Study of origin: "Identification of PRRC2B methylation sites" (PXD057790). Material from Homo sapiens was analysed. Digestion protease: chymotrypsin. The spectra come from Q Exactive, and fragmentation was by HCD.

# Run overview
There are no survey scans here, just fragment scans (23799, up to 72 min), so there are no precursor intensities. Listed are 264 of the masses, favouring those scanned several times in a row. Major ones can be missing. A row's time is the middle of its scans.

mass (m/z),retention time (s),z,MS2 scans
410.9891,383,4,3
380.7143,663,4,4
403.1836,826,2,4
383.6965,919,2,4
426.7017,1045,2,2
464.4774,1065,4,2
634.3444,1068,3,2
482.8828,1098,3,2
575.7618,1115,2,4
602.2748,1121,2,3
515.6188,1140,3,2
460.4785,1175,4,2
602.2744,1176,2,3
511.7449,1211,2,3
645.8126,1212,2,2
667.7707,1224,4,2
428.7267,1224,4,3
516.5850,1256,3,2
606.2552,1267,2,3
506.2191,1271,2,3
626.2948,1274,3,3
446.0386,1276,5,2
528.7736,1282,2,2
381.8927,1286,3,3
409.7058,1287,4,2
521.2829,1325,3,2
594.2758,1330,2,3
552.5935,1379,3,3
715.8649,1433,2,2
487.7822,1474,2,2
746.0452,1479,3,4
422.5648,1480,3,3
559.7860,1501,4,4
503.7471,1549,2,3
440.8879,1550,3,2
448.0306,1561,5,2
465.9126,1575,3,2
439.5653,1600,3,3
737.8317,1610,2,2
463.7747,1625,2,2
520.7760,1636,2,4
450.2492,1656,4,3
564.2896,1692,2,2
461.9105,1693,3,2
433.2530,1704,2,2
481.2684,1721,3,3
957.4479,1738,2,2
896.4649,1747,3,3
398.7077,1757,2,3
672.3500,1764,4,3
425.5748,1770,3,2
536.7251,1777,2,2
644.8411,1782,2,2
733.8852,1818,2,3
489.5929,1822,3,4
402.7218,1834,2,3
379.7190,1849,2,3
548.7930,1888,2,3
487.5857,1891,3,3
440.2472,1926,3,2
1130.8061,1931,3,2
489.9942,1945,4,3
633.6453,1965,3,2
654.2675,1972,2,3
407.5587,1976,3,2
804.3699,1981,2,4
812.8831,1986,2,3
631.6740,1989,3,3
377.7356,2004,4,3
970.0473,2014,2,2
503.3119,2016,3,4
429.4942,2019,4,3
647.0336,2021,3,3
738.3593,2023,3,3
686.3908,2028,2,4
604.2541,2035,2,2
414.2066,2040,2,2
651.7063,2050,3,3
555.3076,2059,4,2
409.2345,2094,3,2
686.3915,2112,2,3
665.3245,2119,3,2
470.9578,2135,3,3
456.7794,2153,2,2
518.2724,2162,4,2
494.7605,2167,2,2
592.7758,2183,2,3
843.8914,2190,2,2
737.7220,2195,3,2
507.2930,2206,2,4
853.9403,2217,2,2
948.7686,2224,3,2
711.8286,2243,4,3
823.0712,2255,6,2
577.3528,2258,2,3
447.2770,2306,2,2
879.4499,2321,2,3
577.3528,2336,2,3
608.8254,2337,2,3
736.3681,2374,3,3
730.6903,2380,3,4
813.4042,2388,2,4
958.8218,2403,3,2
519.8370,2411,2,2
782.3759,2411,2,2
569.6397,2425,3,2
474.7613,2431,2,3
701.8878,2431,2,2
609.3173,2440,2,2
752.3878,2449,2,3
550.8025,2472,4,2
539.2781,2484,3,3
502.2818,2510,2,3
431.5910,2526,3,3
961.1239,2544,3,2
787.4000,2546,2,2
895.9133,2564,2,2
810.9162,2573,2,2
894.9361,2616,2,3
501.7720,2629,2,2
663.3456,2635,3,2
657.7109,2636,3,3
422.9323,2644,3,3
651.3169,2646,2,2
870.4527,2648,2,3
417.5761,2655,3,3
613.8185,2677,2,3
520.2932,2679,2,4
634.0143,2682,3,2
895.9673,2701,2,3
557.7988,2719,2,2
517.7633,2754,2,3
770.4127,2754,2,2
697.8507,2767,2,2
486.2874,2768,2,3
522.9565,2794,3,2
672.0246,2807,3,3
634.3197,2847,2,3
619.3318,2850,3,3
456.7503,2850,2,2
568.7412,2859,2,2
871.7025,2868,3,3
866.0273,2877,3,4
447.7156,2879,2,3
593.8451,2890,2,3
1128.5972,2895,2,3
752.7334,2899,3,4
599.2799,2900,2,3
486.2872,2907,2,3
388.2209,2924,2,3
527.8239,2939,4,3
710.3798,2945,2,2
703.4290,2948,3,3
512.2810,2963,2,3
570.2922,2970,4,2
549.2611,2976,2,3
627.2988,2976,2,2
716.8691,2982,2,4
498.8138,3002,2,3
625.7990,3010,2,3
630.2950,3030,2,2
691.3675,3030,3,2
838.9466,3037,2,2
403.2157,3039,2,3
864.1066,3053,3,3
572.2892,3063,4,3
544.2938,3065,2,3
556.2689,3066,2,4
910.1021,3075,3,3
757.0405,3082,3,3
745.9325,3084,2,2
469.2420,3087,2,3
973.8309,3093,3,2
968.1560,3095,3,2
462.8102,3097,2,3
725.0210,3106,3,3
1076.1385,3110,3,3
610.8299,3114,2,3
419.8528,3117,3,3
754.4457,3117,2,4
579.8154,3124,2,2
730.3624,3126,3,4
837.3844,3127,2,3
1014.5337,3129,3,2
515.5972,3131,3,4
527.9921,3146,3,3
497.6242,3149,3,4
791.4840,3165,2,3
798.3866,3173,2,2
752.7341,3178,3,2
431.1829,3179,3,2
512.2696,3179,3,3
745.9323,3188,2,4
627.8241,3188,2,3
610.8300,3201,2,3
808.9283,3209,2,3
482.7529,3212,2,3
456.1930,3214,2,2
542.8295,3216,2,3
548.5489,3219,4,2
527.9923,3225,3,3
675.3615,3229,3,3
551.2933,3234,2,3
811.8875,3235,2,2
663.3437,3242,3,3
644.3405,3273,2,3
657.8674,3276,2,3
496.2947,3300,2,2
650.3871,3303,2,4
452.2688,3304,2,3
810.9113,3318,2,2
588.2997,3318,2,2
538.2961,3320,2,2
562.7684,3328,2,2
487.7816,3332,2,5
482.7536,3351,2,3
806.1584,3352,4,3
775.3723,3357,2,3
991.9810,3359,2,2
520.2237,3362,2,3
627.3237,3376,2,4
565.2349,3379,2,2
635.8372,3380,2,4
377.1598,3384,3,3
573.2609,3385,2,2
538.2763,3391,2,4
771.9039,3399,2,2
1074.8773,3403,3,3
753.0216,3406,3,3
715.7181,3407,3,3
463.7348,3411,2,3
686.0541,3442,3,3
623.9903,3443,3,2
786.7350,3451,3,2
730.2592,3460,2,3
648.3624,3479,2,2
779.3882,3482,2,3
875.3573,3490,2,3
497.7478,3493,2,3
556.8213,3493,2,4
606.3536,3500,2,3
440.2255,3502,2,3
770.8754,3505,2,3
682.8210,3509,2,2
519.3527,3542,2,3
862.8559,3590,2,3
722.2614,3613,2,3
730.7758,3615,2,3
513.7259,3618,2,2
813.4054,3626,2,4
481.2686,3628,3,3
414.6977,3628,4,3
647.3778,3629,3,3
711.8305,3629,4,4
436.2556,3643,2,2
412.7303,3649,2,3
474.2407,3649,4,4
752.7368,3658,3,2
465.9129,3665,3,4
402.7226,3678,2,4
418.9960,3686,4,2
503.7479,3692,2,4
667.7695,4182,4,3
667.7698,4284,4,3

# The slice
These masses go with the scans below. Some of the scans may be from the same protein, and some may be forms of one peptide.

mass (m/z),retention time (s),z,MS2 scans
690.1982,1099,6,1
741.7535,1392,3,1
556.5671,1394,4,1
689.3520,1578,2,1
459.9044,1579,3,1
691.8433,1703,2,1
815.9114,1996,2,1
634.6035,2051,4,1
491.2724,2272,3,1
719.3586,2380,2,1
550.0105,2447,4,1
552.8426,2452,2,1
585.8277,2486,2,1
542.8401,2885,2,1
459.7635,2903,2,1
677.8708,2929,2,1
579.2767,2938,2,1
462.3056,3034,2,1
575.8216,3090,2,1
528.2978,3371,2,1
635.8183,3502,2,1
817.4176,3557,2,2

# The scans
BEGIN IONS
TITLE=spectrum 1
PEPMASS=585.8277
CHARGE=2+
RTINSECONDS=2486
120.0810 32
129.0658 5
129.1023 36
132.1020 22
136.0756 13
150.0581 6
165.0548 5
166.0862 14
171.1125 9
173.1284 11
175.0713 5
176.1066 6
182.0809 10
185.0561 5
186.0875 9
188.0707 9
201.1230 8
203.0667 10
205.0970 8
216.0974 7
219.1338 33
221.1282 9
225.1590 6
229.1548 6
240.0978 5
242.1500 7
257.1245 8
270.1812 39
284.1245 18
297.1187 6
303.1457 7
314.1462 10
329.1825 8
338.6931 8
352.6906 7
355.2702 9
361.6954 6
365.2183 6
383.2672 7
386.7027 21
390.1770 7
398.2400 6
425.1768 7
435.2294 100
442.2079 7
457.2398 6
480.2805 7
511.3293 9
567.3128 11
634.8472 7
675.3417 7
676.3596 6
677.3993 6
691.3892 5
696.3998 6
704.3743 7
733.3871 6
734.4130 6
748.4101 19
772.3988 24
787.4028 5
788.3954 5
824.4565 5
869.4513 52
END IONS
Fragment annotation: {"y1 +L": 132.1020, "y2 +S": 219.1338, "y7": 788.3954, "b2 +LG": 171.1125, "b3 +V": 270.1812, "b4 +L": 383.2672, "b5 +Q": 511.3293, "b7 +GQ": 696.3998, "b8 +Q": 824.4565, "y2-H2O": 201.1230, "y3-H2O": 329.1825, "y4-H2O": 457.2398, "a4": 355.2702, "QGQ internal": 314.1462, "GVLQ internal": 398.2400, "QGQQ internal": 442.2079}
Candidates:
  LGVLQGQQQSL (confidence 0.99)
Likely interfering peptide: DSVPPTAISHF [z=2] - y1 166.0862, b2 203.0667, y2 303.1457, y3 390.1770, y6 675.3417, y7 772.3988, y8 869.4513

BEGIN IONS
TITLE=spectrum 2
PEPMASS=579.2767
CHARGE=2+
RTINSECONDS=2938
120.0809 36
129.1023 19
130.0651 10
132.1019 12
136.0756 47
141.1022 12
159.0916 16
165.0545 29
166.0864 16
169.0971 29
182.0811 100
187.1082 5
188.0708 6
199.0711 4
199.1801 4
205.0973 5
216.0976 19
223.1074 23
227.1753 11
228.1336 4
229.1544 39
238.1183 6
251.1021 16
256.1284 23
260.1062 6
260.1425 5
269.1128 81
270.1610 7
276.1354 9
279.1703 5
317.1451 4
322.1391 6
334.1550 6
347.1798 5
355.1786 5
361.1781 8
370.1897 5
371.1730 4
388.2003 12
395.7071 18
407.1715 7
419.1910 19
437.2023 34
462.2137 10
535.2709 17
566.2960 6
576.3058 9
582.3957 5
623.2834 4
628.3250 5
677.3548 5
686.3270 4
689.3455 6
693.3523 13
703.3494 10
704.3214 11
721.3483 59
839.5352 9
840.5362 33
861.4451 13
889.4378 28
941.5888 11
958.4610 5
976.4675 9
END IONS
Fragment annotation: {"y1 +Y": 182.0811, "y2 +S": 269.1128, "y4 +PA": 437.2023, "y5 +W": 623.2834, "b2 +KM": 260.1425, "b3 +Q": 388.2003, "b4 +F": 535.2709, "b5 +W": 721.3483, "b5++": 361.1781, "b7 +PA": 889.4378, "b8 +S": 976.4675, "y2-H2O": 251.1021, "y3-H2O": 322.1391, "y4-H2O": 419.1910, "b3-H2O": 370.1897, "b3-NH3": 371.1730, "b5-NH3": 704.3214, "b8-H2O": 958.4610, "a5": 693.3523, "a7": 861.4451, "PA-CO internal": 141.1022, "PA internal": 169.0971, "PAS-H2O internal": 238.1183, "PAS internal": 256.1284, "MQ internal": 260.1062, "QF internal": 276.1354, "FW internal": 334.1550, "WPA internal": 355.1786, "MQF internal": 407.1715, "QFW internal": 462.2137, "imm(F)": 120.0809, "imm(Y)": 136.0756, "imm(W)": 159.0916}
Candidates:
  KMQFWPASY (confidence 0.99)

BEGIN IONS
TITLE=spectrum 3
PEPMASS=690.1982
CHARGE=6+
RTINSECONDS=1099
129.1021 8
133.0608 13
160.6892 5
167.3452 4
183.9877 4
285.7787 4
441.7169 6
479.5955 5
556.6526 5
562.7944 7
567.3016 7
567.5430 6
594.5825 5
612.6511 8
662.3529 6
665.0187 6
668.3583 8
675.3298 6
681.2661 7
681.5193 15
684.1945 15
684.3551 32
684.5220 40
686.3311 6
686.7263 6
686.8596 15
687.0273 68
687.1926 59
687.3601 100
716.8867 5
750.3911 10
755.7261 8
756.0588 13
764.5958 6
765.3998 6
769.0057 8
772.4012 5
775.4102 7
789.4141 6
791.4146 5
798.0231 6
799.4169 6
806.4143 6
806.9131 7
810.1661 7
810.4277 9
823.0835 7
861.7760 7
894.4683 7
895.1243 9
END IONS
Fragment annotation: no ion series assigned
Candidates: not identified

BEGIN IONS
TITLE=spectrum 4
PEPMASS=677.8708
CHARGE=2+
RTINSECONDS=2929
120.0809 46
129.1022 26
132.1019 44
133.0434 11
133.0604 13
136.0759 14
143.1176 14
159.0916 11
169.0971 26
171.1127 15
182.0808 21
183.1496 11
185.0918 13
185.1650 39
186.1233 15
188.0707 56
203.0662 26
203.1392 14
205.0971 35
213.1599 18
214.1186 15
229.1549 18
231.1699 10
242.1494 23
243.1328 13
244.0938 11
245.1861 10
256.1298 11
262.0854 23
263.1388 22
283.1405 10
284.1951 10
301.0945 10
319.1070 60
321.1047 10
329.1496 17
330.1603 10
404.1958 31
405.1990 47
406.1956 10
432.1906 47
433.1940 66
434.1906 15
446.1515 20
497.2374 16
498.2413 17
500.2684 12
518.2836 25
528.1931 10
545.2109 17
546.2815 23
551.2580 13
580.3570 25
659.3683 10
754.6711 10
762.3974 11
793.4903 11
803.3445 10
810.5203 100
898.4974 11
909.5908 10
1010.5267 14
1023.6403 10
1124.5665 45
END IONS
Fragment annotation: {"y1 +L": 132.1019, "y2 +V": 231.1699, "y7": 810.5203, "y8 +V": 909.5908, "y9 +N": 1023.6403, "b2 +SD": 203.0662, "b4 +EN": 446.1515, "b9": 1010.5267, "b10 +N": 1124.5665, "y2-H2O": 213.1599, "y7-NH3": 793.4903, "b5-NH3": 528.1931, "PRLVN internal": 580.3570}
Candidates:
  SDENVPRLVNVL (confidence 0.99)

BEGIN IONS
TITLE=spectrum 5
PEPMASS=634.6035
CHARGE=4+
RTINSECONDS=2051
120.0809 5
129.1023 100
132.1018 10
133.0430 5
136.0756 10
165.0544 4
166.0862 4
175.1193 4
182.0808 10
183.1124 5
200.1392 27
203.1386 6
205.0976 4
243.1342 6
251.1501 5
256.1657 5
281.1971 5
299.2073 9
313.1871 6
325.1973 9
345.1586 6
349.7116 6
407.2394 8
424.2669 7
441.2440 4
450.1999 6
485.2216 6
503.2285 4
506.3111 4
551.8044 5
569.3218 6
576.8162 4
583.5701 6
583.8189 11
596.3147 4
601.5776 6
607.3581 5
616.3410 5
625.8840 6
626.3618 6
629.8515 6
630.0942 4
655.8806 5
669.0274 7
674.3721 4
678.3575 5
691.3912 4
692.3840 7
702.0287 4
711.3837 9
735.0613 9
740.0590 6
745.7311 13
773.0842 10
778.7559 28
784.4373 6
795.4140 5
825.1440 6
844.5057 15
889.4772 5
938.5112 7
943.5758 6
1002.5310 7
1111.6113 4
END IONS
Fragment annotation: {"y1 +L": 132.1018, "y2 +A": 203.1386, "y5 +HQQ": 596.3147, "y7 +AQ": 795.4140, "y10++ +QTK": 576.8162, "y16++": 889.4772, "y18+++ +NL": 669.0274, "y20+++ +TE": 745.7311, "y21+++ +V": 778.7559, "y22++++ +K": 616.3410, "b2 +AK": 200.1392, "b3 +V": 299.2073, "b12++": 655.8806, "b13++ +A": 691.3912, "b19+++": 692.3840, "b20+++ +Q": 735.0613, "y3-H2O": 313.1871, "y4-H2O": 441.2440, "b2-NH3": 183.1124, "b3-H2O": 281.1971, "precursor-NH3++++": 629.8515}
Candidates:
  AKVTENLRVLGEAQTKAQHQQAL with an M+2 precursor (confidence 0.99)

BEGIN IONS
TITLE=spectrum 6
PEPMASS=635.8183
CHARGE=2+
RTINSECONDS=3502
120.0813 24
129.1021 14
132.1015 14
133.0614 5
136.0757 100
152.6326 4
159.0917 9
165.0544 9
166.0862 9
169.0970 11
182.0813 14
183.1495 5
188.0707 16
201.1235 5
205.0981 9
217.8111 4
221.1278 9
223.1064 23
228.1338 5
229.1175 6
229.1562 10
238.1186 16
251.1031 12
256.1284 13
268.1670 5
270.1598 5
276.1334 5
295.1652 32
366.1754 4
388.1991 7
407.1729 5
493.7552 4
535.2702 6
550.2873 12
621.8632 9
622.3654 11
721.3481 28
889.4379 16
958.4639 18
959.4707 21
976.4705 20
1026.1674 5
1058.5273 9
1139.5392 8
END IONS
Relative to scan 2, the neutral mass is about 113.08 Da heavier. The peaks in common include scan 2's b3, b4, b5, b7 and b8. Moved by the same mass: that scan's y1 to 295.1652 (y2 here), y4 to 550.2873 (y5 here).
Fragment annotation: {"y1 +L": 132.1015, "y2 +Y": 295.1652, "y5 +PAS": 550.2873, "b3 +KMQ": 388.1991, "b4 +F": 535.2702, "b5 +W": 721.3481, "b7 +PA": 889.4379, "b8 +S": 976.4705, "b9 +Y": 1139.5392, "b8-H2O": 958.4639, "PA internal": 169.0970, "SY-CO internal": 223.1064, "PAS-H2O internal": 238.1186, "SY internal": 251.1031, "PAS internal": 256.1284, "QF internal": 276.1334, "MQF internal": 407.1729, "imm(F)": 120.0813, "imm(Y)": 136.0757, "imm(W)": 159.0917}
Candidates:
  KMQFWPASYL (confidence 0.99)

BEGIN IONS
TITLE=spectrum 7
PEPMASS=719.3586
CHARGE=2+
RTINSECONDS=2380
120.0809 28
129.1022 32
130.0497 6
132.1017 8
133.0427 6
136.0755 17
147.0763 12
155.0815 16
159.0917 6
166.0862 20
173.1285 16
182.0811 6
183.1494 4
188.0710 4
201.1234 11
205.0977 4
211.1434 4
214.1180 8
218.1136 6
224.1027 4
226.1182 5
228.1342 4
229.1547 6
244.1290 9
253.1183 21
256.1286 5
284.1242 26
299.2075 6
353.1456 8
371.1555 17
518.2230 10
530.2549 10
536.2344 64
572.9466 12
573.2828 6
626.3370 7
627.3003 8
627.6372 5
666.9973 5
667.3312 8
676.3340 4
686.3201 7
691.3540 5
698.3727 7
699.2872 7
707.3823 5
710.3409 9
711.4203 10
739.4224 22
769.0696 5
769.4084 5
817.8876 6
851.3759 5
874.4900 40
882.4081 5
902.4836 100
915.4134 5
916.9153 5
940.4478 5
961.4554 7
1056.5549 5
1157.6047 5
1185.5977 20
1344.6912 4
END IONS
Fragment annotation: {"y1 +F": 166.0862, "y2 +S": 253.1183, "y5 +PGE": 536.2344, "y8 +QLY": 940.4478, "b5": 626.3370, "b6 +L": 739.4224, "b7 +Y": 902.4836, "b9 +PG": 1056.5549, "b10 +E": 1185.5977, "y5-H2O": 518.2230, "a7": 874.4900, "a10": 1157.6047, "PG internal": 155.0815, "PGE internal": 284.1242, "PGES internal": 371.1555, "imm(F)": 120.0809, "imm(Y)": 136.0755}
Candidates:
  LRNNQLYPGESF (confidence 0.99)

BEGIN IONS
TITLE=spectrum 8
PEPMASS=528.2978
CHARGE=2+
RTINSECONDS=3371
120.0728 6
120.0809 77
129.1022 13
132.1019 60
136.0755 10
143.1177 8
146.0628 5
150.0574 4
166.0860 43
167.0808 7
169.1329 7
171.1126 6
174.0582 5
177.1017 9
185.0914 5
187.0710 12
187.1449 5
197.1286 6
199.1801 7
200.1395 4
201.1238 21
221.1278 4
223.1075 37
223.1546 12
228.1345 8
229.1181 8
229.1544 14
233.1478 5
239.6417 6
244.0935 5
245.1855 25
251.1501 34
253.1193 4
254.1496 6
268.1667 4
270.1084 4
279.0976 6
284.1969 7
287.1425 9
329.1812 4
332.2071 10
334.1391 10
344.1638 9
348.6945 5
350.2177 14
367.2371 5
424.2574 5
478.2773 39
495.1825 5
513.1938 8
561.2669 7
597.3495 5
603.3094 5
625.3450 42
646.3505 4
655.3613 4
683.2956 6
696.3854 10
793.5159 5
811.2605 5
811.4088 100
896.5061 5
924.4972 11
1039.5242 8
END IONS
Fragment annotation: {"y1 +L": 132.1019, "y2 +L": 245.1855, "b2 +HL": 251.1501, "b3 +V": 350.2177, "b4 +Q": 478.2773, "b4++": 239.6417, "b5 +F": 625.3450, "b6 +A": 696.3854, "b6++": 348.6945, "b7 +D": 811.4088, "b8 +L": 924.4972, "b3-H2O": 332.2071, "a2": 223.1546, "a5": 597.3495, "AD internal": 187.0710, "VQ-CO internal": 200.1395, "DL-CO internal": 201.1238, "VQ internal": 228.1345, "DL internal": 229.1181, "FAD internal": 334.1391, "imm(F)": 120.0809}
Candidates:
  HLVQFADLL (confidence 0.99)

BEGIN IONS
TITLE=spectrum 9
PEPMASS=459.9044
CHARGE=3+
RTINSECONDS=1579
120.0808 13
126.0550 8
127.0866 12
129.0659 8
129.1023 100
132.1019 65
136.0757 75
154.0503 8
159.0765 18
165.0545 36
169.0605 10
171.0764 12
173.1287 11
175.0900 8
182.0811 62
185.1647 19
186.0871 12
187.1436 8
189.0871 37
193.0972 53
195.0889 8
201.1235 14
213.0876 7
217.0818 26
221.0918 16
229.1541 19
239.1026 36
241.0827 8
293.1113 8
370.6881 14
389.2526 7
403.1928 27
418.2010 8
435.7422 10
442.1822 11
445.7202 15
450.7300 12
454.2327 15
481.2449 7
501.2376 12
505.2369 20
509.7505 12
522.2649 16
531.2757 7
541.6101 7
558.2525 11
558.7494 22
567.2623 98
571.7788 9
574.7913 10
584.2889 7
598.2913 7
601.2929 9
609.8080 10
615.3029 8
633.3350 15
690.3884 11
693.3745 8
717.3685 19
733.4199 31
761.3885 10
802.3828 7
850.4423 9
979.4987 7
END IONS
Fragment annotation: {"y1 +L": 132.1019, "b4": 418.2010, "b5 +S": 505.2369, "b6 +K": 633.3350, "b7 +Q": 761.3885, "b8++ +E": 445.7202, "b9++ +Q": 509.7505, "b10++ +D": 567.2623, "b9-NH3++": 501.2376, "b10-H2O++": 558.2525, "b10-NH3++": 558.7494, "precursor-NH3+++": 454.2327}
Candidates:
  RSSSSKQEQDLL (confidence 0.99)

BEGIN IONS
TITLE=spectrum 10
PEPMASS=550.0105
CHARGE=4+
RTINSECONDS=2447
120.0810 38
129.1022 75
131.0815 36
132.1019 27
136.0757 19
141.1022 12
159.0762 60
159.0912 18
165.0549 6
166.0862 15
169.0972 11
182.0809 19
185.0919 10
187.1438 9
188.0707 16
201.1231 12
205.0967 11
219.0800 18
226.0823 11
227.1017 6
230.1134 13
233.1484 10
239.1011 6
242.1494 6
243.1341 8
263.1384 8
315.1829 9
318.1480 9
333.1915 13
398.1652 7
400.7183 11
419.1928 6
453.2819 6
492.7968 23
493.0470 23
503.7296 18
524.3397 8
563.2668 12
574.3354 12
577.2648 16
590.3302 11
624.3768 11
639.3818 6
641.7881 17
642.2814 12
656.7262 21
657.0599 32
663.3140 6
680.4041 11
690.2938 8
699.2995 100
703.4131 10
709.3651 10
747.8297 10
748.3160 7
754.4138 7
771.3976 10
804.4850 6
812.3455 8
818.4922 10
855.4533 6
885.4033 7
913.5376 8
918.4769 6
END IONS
Fragment annotation: {"y1 +L": 132.1019, "y4 +WKQ": 574.3354, "y6++ +PE": 400.7183, "b2 +SM": 219.0800, "b8++": 503.7296, "b9++ +F": 577.2648, "b10++ +E": 641.7881, "b11++ +D": 699.2995, "b12++ +P": 747.8297, "b13++ +E": 812.3455, "y2-H2O": 242.1494, "y2-NH3": 243.1341, "b11-H2O++": 690.2938, "imm(F)": 120.0810, "imm(W)": 159.0912}
Candidates:
  SMREVRSC(+57.02)FEDPEWKQL (confidence 0.98)

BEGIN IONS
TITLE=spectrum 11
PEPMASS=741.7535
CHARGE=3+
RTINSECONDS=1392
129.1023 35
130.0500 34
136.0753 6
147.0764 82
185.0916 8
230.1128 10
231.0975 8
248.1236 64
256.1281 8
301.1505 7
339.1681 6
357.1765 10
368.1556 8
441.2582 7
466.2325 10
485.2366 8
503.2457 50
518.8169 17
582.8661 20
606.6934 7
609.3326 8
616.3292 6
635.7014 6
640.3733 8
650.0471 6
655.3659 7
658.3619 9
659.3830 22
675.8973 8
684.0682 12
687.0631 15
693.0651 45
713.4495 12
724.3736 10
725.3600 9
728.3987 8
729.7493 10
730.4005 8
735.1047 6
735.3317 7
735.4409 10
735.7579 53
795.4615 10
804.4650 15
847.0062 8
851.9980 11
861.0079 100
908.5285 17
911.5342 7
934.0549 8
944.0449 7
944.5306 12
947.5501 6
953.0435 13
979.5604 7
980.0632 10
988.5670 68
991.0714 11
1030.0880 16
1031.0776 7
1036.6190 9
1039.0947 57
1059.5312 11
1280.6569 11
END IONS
Fragment annotation: {"y1 +Q": 147.0764, "y2 +T": 248.1236, "y5 +PSA": 503.2457, "y6 +I": 616.3292, "y10": 1059.5312, "y12++ +KK": 658.3619, "b4": 441.2582, "b8": 908.5285, "b9 +K": 1036.6190, "b9++": 518.8169, "b10++ +K": 582.8661, "b11++ +D": 640.3733, "b12++ +A": 675.8973, "b14++ +KE": 804.4650, "b15++ +I": 861.0079, "b17++ +PS": 953.0435, "b18++ +A": 988.5670, "b19++ +T": 1039.0947, "y1-NH3": 130.0500, "y2-H2O": 230.1128, "y2-NH3": 231.0975, "y3-H2O": 301.1505, "y5-H2O": 485.2366, "b14-H2O++": 795.4615, "b15-H2O++": 851.9980, "b17-H2O++": 944.0449, "b17-NH3++": 944.5306, "b18-H2O++": 979.5604, "b18-NH3++": 980.0632, "b19-H2O++": 1030.0880, "a2": 129.1023, "precursor-H2O+++": 735.7579, "PS internal": 185.0916, "PSA internal": 256.1281, "PSAT internal": 357.1765}
Candidates:
  GVQRPKLEKKDAKEIPSATQ (confidence 0.99)

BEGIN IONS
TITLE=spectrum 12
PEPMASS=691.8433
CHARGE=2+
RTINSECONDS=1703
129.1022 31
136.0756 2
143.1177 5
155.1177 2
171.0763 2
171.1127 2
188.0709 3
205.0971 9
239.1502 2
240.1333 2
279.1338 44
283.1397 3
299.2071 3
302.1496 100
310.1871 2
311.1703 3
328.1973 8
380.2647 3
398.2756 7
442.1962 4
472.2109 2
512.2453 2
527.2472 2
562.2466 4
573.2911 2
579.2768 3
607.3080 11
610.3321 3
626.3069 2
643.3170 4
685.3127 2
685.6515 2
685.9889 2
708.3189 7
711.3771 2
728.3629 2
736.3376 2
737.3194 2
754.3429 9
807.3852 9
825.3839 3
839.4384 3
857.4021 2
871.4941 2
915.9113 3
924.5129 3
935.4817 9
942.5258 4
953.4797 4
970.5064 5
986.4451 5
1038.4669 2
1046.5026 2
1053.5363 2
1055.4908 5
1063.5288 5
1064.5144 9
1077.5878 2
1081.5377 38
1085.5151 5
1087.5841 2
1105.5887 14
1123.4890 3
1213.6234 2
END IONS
Fragment annotation: {"y1 +W": 205.0971, "y2 +P": 302.1496, "y10": 1055.4908, "b3 +KQA": 328.1973, "b6 +PGQ": 610.3321, "b7 +T": 711.3771, "b8 +Q": 839.4384, "b10 +GG": 953.4797, "b11 +Q": 1081.5377, "y10-NH3": 1038.4669, "b2-H2O": 239.1502, "b2-NH3": 240.1333, "b3-H2O": 310.1871, "b3-NH3": 311.1703, "b11-H2O": 1063.5288, "b11-NH3": 1064.5144, "a11": 1053.5363, "PGQ internal": 283.1397, "PGQTQ internal": 512.2453}
Candidates:
  KQAPGQTQGGQPW (confidence 0.99)

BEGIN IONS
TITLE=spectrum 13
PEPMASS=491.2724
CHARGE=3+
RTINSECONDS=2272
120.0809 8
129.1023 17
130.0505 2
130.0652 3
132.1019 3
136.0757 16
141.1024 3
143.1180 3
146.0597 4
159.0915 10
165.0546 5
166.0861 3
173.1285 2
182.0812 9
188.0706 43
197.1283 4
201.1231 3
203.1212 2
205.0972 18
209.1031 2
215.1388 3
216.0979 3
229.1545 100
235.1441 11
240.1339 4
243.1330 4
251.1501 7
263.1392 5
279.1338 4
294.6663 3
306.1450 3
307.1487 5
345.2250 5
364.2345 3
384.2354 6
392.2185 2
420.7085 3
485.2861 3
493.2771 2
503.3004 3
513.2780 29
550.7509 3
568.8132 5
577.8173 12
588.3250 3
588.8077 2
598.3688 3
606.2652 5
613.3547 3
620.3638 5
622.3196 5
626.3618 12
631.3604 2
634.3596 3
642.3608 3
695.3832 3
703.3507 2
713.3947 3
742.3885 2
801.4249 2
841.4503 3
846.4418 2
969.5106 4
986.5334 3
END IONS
Fragment annotation: {"y1 +W": 205.0972, "y4 +KGI": 503.3004, "y5 +Q": 631.3604, "y7 +SQ": 846.4418, "b3 +RNL": 384.2354, "b4 +E": 513.2780, "b5 +I": 626.3618, "b6 +S": 713.3947, "b7 +Q": 841.4503, "b8 +Q": 969.5106, "b10++ +KG": 577.8173, "b11++ +I": 634.3596, "y4-H2O": 485.2861, "y6-NH3": 742.3885, "b6-H2O": 695.3832, "b10-H2O++": 568.8132, "a5": 598.3688, "imm(W)": 159.0915}
Candidates:
  RNLEISQQKGIW (confidence 0.99)

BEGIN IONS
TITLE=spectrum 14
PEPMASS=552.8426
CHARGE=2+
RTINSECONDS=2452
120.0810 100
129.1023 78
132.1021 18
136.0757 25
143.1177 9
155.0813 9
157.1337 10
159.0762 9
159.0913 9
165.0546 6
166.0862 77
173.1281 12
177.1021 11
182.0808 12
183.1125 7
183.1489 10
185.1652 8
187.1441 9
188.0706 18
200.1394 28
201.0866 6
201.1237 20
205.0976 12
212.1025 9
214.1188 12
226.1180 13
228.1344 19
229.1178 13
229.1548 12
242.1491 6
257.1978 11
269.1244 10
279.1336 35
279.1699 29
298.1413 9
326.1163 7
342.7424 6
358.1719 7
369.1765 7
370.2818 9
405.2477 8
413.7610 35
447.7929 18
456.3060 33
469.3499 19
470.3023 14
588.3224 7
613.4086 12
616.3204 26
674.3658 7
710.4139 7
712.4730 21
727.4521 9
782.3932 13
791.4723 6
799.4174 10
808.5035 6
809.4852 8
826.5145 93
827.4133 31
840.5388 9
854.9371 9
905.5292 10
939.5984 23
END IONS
Fragment annotation: {"y1 +F": 166.0862, "y2 +L": 279.1699, "b2 +KK": 257.1978, "b3 +L": 370.2818, "b4 +V": 469.3499, "b6 +GS": 613.4086, "b7 +V": 712.4730, "b8 +N": 826.5145, "b8++": 413.7610, "b9 +L": 939.5984, "b9++": 470.3023, "b8-H2O": 808.5035, "b8-NH3": 809.4852, "b8-NH3++": 405.2477, "NL-CO internal": 200.1394, "VN internal": 214.1188, "NL internal": 228.1344, "GSVN internal": 358.1719, "imm(F)": 120.0810}
Candidates:
  KKLVGSVNLF (confidence 0.99)

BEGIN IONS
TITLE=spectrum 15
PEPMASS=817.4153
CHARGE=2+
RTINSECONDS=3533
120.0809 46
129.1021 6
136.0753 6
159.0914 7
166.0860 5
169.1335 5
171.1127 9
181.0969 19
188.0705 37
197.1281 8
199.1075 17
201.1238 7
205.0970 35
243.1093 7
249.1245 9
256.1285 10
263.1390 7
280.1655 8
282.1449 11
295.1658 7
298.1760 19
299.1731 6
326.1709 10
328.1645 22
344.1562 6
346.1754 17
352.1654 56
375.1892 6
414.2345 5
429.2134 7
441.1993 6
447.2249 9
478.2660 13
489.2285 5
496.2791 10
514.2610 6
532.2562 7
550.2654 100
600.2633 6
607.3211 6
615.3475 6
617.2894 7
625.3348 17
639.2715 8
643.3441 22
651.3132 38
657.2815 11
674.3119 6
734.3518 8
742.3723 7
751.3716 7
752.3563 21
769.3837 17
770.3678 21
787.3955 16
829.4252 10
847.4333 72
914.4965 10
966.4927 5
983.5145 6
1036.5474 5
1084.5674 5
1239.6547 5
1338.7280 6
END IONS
Fragment annotation: {"y1 +W": 205.0970, "y2 +F": 352.1654, "y4 +PT": 550.2654, "y5 +T": 651.3132, "y7 +PV": 847.4333, "b4": 375.1892, "b5 +N": 489.2285, "b6 +Q": 617.2894, "b7 +G": 674.3119, "b8 +L": 787.3955, "b10 +PV": 983.5145, "b11 +T": 1084.5674, "y4-H2O": 532.2562, "y7-H2O": 829.4252, "b3-H2O": 256.1285, "b6-NH3": 600.2633, "b7-NH3": 657.2815, "b8-H2O": 769.3837, "b8-NH3": 770.3678, "b10-NH3": 966.4927, "PV-CO internal": 169.1335, "GL internal": 171.1127, "TP-H2O internal": 181.0969, "PV internal": 197.1281, "TP internal": 199.1075, "VT internal": 201.1238, "NQ internal": 243.1093, "TF internal": 249.1245, "PVT-H2O internal": 280.1655, "PVT internal": 298.1760, "QGL internal": 299.1731, "PTF-H2O internal": 328.1645, "TNQ internal": 344.1562, "PTF internal": 346.1754, "TPTF internal": 447.2249, "PVTPT internal": 496.2791, "PVTPTF internal": 643.3441, "imm(F)": 120.0809, "imm(W)": 159.0914}
Candidates:
  SSVTNQGLPVTPTFW (confidence 0.99)

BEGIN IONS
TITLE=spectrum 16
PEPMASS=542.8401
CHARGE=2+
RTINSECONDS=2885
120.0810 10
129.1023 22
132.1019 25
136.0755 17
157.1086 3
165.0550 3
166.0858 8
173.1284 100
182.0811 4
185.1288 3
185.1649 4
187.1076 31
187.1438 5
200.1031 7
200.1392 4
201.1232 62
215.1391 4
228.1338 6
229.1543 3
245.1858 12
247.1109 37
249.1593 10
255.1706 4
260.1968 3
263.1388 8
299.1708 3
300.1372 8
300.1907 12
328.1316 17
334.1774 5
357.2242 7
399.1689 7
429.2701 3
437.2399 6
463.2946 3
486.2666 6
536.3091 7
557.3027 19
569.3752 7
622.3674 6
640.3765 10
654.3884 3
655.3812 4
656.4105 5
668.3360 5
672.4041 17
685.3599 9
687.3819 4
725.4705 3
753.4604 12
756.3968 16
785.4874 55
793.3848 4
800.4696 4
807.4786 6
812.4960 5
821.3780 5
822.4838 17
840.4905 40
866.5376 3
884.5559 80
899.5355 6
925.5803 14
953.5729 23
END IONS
Fragment annotation: {"y1 +L": 132.1019, "y2 +L": 245.1858, "y4 +PS": 429.2701, "y6 +RS": 672.4041, "y7 +I": 785.4874, "y8 +V": 884.5559, "b2 +SL": 201.1232, "b3 +V": 300.1907, "b5 +IR": 569.3752, "b6 +S": 656.4105, "b7 +P": 753.4604, "b8 +S": 840.4905, "b9 +L": 953.5729, "y6-H2O": 654.3884, "y6-NH3": 655.3812, "y8-H2O": 866.5376, "b8-H2O": 822.4838, "a2": 173.1284, "a7": 725.4705, "a8": 812.4960, "a9": 925.5803, "IRS internal": 357.2242}
Candidates:
  SLVIRSPSLL (confidence 0.99)

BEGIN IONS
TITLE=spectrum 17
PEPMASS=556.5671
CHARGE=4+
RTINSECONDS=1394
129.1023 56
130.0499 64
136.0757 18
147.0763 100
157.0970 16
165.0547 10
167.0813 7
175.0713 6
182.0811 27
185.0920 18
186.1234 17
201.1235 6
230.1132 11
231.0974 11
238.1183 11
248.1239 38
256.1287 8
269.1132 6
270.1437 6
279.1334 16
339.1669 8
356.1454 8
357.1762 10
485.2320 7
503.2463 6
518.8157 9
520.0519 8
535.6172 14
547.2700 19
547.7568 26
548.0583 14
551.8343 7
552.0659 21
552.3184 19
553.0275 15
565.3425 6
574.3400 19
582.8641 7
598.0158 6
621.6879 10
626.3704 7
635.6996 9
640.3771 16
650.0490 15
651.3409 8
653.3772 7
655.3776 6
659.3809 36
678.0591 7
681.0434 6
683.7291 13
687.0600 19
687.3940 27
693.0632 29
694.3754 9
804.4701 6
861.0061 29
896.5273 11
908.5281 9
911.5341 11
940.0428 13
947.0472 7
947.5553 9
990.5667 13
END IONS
Same neutral mass as scan 11, at another charge and at about the same time. Shared peaks include scan 11's b9++, b10++, b11++, b14++, b15++, y1, y2 and y5.
Fragment annotation: {"y1 +Q": 147.0763, "y2 +T": 248.1239, "y5 +PSA": 503.2463, "b2 +GV": 157.0970, "b8": 908.5281, "b9++ +K": 518.8157, "b10++ +K": 582.8641, "b11++ +D": 640.3771, "b14++ +AKE": 804.4701, "b15++ +I": 861.0061, "b15+++": 574.3400, "b17+++ +PS": 635.6996, "b18+++ +A": 659.3809, "b19+++ +T": 693.0632, "y1-NH3": 130.0499, "y2-H2O": 230.1132, "y2-NH3": 231.0974, "y5-H2O": 485.2320, "a2": 129.1023, "precursor-H2O++++": 552.0659, "PS-H2O internal": 167.0813, "PS internal": 185.0920, "PSA-H2O internal": 238.1183, "PSA internal": 256.1287, "PSAT internal": 357.1762, "precursor-H2O++++ 13C": 552.3184}
Candidates:
  GVQRPKLEKKDAKEIPSATQ (confidence 0.99)

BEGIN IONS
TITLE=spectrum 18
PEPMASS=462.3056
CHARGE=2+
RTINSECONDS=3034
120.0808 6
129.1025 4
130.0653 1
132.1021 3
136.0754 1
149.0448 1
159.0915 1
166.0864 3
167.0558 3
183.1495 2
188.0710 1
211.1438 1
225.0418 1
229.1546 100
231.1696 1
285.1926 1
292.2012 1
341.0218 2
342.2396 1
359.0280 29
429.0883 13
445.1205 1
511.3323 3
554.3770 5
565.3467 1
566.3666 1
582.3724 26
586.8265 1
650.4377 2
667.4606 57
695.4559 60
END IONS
Fragment annotation: {"y1 +L": 132.1021, "y2 +P": 229.1546, "y3 +L": 342.2396, "b5": 511.3323, "b6 +A": 582.3724, "b7 +L": 695.4559, "y2-H2O": 211.1438, "b6-NH3": 565.3467, "a6": 554.3770, "a7": 667.4606}
Candidates:
  RLLGAALPL (confidence 0.90)

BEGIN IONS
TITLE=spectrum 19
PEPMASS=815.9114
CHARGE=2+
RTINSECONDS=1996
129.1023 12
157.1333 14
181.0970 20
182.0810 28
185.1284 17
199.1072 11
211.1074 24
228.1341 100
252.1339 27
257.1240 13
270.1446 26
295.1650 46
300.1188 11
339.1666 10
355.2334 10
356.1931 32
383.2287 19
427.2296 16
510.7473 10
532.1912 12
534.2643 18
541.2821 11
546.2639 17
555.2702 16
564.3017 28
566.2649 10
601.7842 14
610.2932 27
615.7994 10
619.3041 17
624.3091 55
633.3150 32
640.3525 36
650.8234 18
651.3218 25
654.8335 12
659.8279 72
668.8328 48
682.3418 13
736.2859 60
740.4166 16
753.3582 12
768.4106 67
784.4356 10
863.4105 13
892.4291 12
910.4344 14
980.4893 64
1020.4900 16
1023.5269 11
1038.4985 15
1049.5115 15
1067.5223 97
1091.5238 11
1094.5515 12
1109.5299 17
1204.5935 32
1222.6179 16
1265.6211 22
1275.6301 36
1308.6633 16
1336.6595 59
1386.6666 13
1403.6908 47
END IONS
Fragment annotation: {"y1 +Y": 182.0810, "y2 +L": 295.1650, "y5 +PTA": 564.3017, "y8 +PDS": 863.4105, "y11 +GRQ": 1204.5935, "y12 +A": 1275.6301, "y13 +Q": 1403.6908, "b2 +VQ": 228.1341, "b3 +Q": 356.1931, "b4 +A": 427.2296, "b6 +GR": 640.3525, "b7 +Q": 768.4106, "b9 +PD": 980.4893, "b10 +S": 1067.5223, "b10++": 534.2643, "b12 +PT": 1265.6211, "b12++": 633.3150, "b13 +A": 1336.6595, "b13++": 668.8328, "y13-NH3": 1386.6666, "b2-NH3": 211.1074, "b3-NH3": 339.1666, "b10-H2O": 1049.5115, "b12-H2O++": 624.3091, "b13-H2O++": 659.8279, "a7": 740.4166, "a13": 1308.6633, "AL-CO internal": 157.1333, "PT-H2O internal": 181.0970, "AL internal": 185.1284, "PT internal": 199.1072, "PTA-H2O internal": 252.1339, "QQ internal": 257.1240, "PTA internal": 270.1446, "PDS internal": 300.1188, "PTAL internal": 383.2287}
Candidates:
  VQQAGRQPDSPTALY (confidence 0.99)

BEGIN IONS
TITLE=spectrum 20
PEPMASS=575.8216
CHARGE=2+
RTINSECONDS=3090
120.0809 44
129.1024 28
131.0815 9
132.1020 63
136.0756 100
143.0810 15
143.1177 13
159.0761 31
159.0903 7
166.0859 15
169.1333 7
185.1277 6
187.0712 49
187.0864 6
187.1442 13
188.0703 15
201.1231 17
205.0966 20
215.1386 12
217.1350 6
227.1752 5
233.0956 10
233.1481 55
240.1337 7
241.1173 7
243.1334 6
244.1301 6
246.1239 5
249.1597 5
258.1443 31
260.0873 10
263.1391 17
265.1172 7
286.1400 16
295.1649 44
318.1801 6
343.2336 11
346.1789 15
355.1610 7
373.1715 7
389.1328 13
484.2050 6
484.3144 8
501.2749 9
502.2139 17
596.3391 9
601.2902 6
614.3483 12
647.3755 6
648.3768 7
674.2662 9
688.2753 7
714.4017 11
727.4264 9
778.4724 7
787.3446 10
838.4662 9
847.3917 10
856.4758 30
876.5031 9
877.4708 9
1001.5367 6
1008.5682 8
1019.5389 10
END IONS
Fragment annotation: {"y1 +L": 132.1020, "y2 +Y": 295.1649, "y6": 778.4724, "y8 +TE": 1008.5682, "b2 +AA": 143.0810, "b3 +T": 244.1301, "b4 +E": 373.1715, "b5 +K": 501.2749, "b6 +L": 614.3483, "b7 +L": 727.4264, "b8 +E": 856.4758, "b9 +Y": 1019.5389, "b4-H2O": 355.1610, "b6-H2O": 596.3391, "b8-H2O": 838.4662, "b9-H2O": 1001.5367, "EKLL internal": 484.3144, "imm(Y)": 136.0756}
Candidates:
  AATEKLLEYL (confidence 0.99)

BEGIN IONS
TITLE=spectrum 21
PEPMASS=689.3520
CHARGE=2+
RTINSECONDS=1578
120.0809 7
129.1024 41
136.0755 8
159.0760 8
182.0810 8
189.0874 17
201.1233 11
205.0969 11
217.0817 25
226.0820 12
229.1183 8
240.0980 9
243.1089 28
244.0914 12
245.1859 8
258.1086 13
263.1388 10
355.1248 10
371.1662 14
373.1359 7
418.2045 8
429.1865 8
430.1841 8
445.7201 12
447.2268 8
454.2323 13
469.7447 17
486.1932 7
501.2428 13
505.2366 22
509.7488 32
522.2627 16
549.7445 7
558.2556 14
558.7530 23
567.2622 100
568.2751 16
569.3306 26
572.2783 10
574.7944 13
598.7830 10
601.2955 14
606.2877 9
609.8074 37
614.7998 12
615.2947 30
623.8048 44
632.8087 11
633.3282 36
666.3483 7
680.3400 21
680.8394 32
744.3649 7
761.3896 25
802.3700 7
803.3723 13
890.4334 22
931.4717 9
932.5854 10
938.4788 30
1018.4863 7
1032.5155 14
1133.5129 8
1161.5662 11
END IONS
Same neutral mass as scan 9, at another charge and at about the same time. Recurring here: that scan's b4, b5, b6, b7, b8++, b9++ and b10++.
Fragment annotation: {"y2 +LL": 245.1859, "b4": 418.2045, "b5 +S": 505.2366, "b6 +K": 633.3282, "b7 +Q": 761.3896, "b8 +E": 890.4334, "b8++": 445.7201, "b9 +Q": 1018.4863, "b9++": 509.7488, "b10 +D": 1133.5129, "b10++": 567.2622, "b11++ +L": 623.8048, "b7-NH3": 744.3649, "b10-H2O++": 558.2556, "b10-NH3++": 558.7530, "b11-H2O++": 614.7998, "b11-NH3++": 615.2947, "precursor-H2O++": 680.3400, "precursor-NH3++": 680.8394, "DL-CO internal": 201.1233, "DL internal": 229.1183, "QE-H2O internal": 240.0980, "QD internal": 244.0914, "QE internal": 258.1086, "EQD-H2O internal": 355.1248, "EQD internal": 373.1359}
Candidates:
  RSSSSKQEQDLL (confidence 0.99)

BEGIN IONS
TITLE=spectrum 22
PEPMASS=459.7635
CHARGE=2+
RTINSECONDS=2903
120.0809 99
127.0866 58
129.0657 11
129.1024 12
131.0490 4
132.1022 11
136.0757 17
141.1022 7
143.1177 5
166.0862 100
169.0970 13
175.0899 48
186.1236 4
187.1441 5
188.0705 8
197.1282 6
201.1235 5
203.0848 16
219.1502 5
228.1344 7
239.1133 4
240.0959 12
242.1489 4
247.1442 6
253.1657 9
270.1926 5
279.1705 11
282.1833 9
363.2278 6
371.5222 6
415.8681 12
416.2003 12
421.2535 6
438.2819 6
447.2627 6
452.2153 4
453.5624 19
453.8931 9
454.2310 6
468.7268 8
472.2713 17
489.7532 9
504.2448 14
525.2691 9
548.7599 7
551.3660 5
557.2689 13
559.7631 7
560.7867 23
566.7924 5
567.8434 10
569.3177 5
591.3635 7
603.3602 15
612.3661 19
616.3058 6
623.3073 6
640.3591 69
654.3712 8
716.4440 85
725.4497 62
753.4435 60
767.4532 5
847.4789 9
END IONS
Fragment annotation: {"y1 +F": 166.0862, "y2 +L": 279.1705, "y4 +PA": 447.2627, "y5 +R": 603.3602, "y6 +L": 716.4440, "y7 +M": 847.4789, "b2 +AM": 203.0848, "b4 +LR": 472.2713, "b5 +P": 569.3177, "b6 +A": 640.3591, "b7 +L": 753.4435, "a2": 175.0899, "a6": 612.3661, "a7": 725.4497, "PA-CO internal": 141.1022, "PA internal": 169.0970, "LR internal": 270.1926, "PAL internal": 282.1833, "LRPA internal": 438.2819, "imm(F)": 120.0809}
Candidates:
  AMLRPALF (confidence 0.99)

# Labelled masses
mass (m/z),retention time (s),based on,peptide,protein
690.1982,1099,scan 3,unassigned,-
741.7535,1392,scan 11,GVQRPKLEKKDAKEIPSATQ,MYBBP1A
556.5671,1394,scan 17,GVQRPKLEKKDAKEIPSATQ,MYBBP1A
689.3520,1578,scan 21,RSSSSKQEQDLL,MYBBP1A
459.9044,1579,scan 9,RSSSSKQEQDLL,MYBBP1A
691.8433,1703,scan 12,KQAPGQTQGGQPW,MYBBP1A
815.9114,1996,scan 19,VQQAGRQPDSPTALY,MYBBP1A
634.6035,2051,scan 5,AKVTENLRVLGEAQTKAQHQQAL with an M+2 precursor,MYBBP1A
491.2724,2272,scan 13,RNLEISQQKGIW,YTHDC2
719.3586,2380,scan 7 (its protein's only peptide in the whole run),LRNNQLYPGESF,PRORP (rests on one peptide)
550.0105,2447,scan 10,SMREVRSC(+57.02)FEDPEWKQL,MYBBP1A
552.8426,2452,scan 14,KKLVGSVNLF,MYBBP1A
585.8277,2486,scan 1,LGVLQGQQQSL,MYBBP1A
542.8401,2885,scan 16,SLVIRSPSLL,MYBBP1A
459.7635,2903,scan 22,AMLRPALF,MYBBP1A
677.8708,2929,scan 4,SDENVPRLVNVL,MYBBP1A
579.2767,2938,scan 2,KMQFWPASY,MYBBP1A
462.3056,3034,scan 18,RLLGAALPL,MYBBP1A
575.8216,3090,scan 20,AATEKLLEYL,MYBBP1A
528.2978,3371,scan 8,HLVQFADLL,MYBBP1A
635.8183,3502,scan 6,KMQFWPASYL,MYBBP1A
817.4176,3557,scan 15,SSVTNQGLPVTPTFW,MYBBP1A

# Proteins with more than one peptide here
- Scans 1, 2, 4, 5, 6, 8, 9, 10, 11, 12, 14, 15, 16, 17, 18, 19, 20, 21 and 22: 17 peptides of Myb-binding protein 1A (MYBBP1A, Q9BQG0). These scans cover residues 52-61, 127-134, 230-251, 295-304, 307-315, 378-392, 529-541, 544-552, 861-872, 908-922, 1039-1055, 1061-1083, 1109-1119, 1143-1162 and 1303-1312 of its 1328 residues.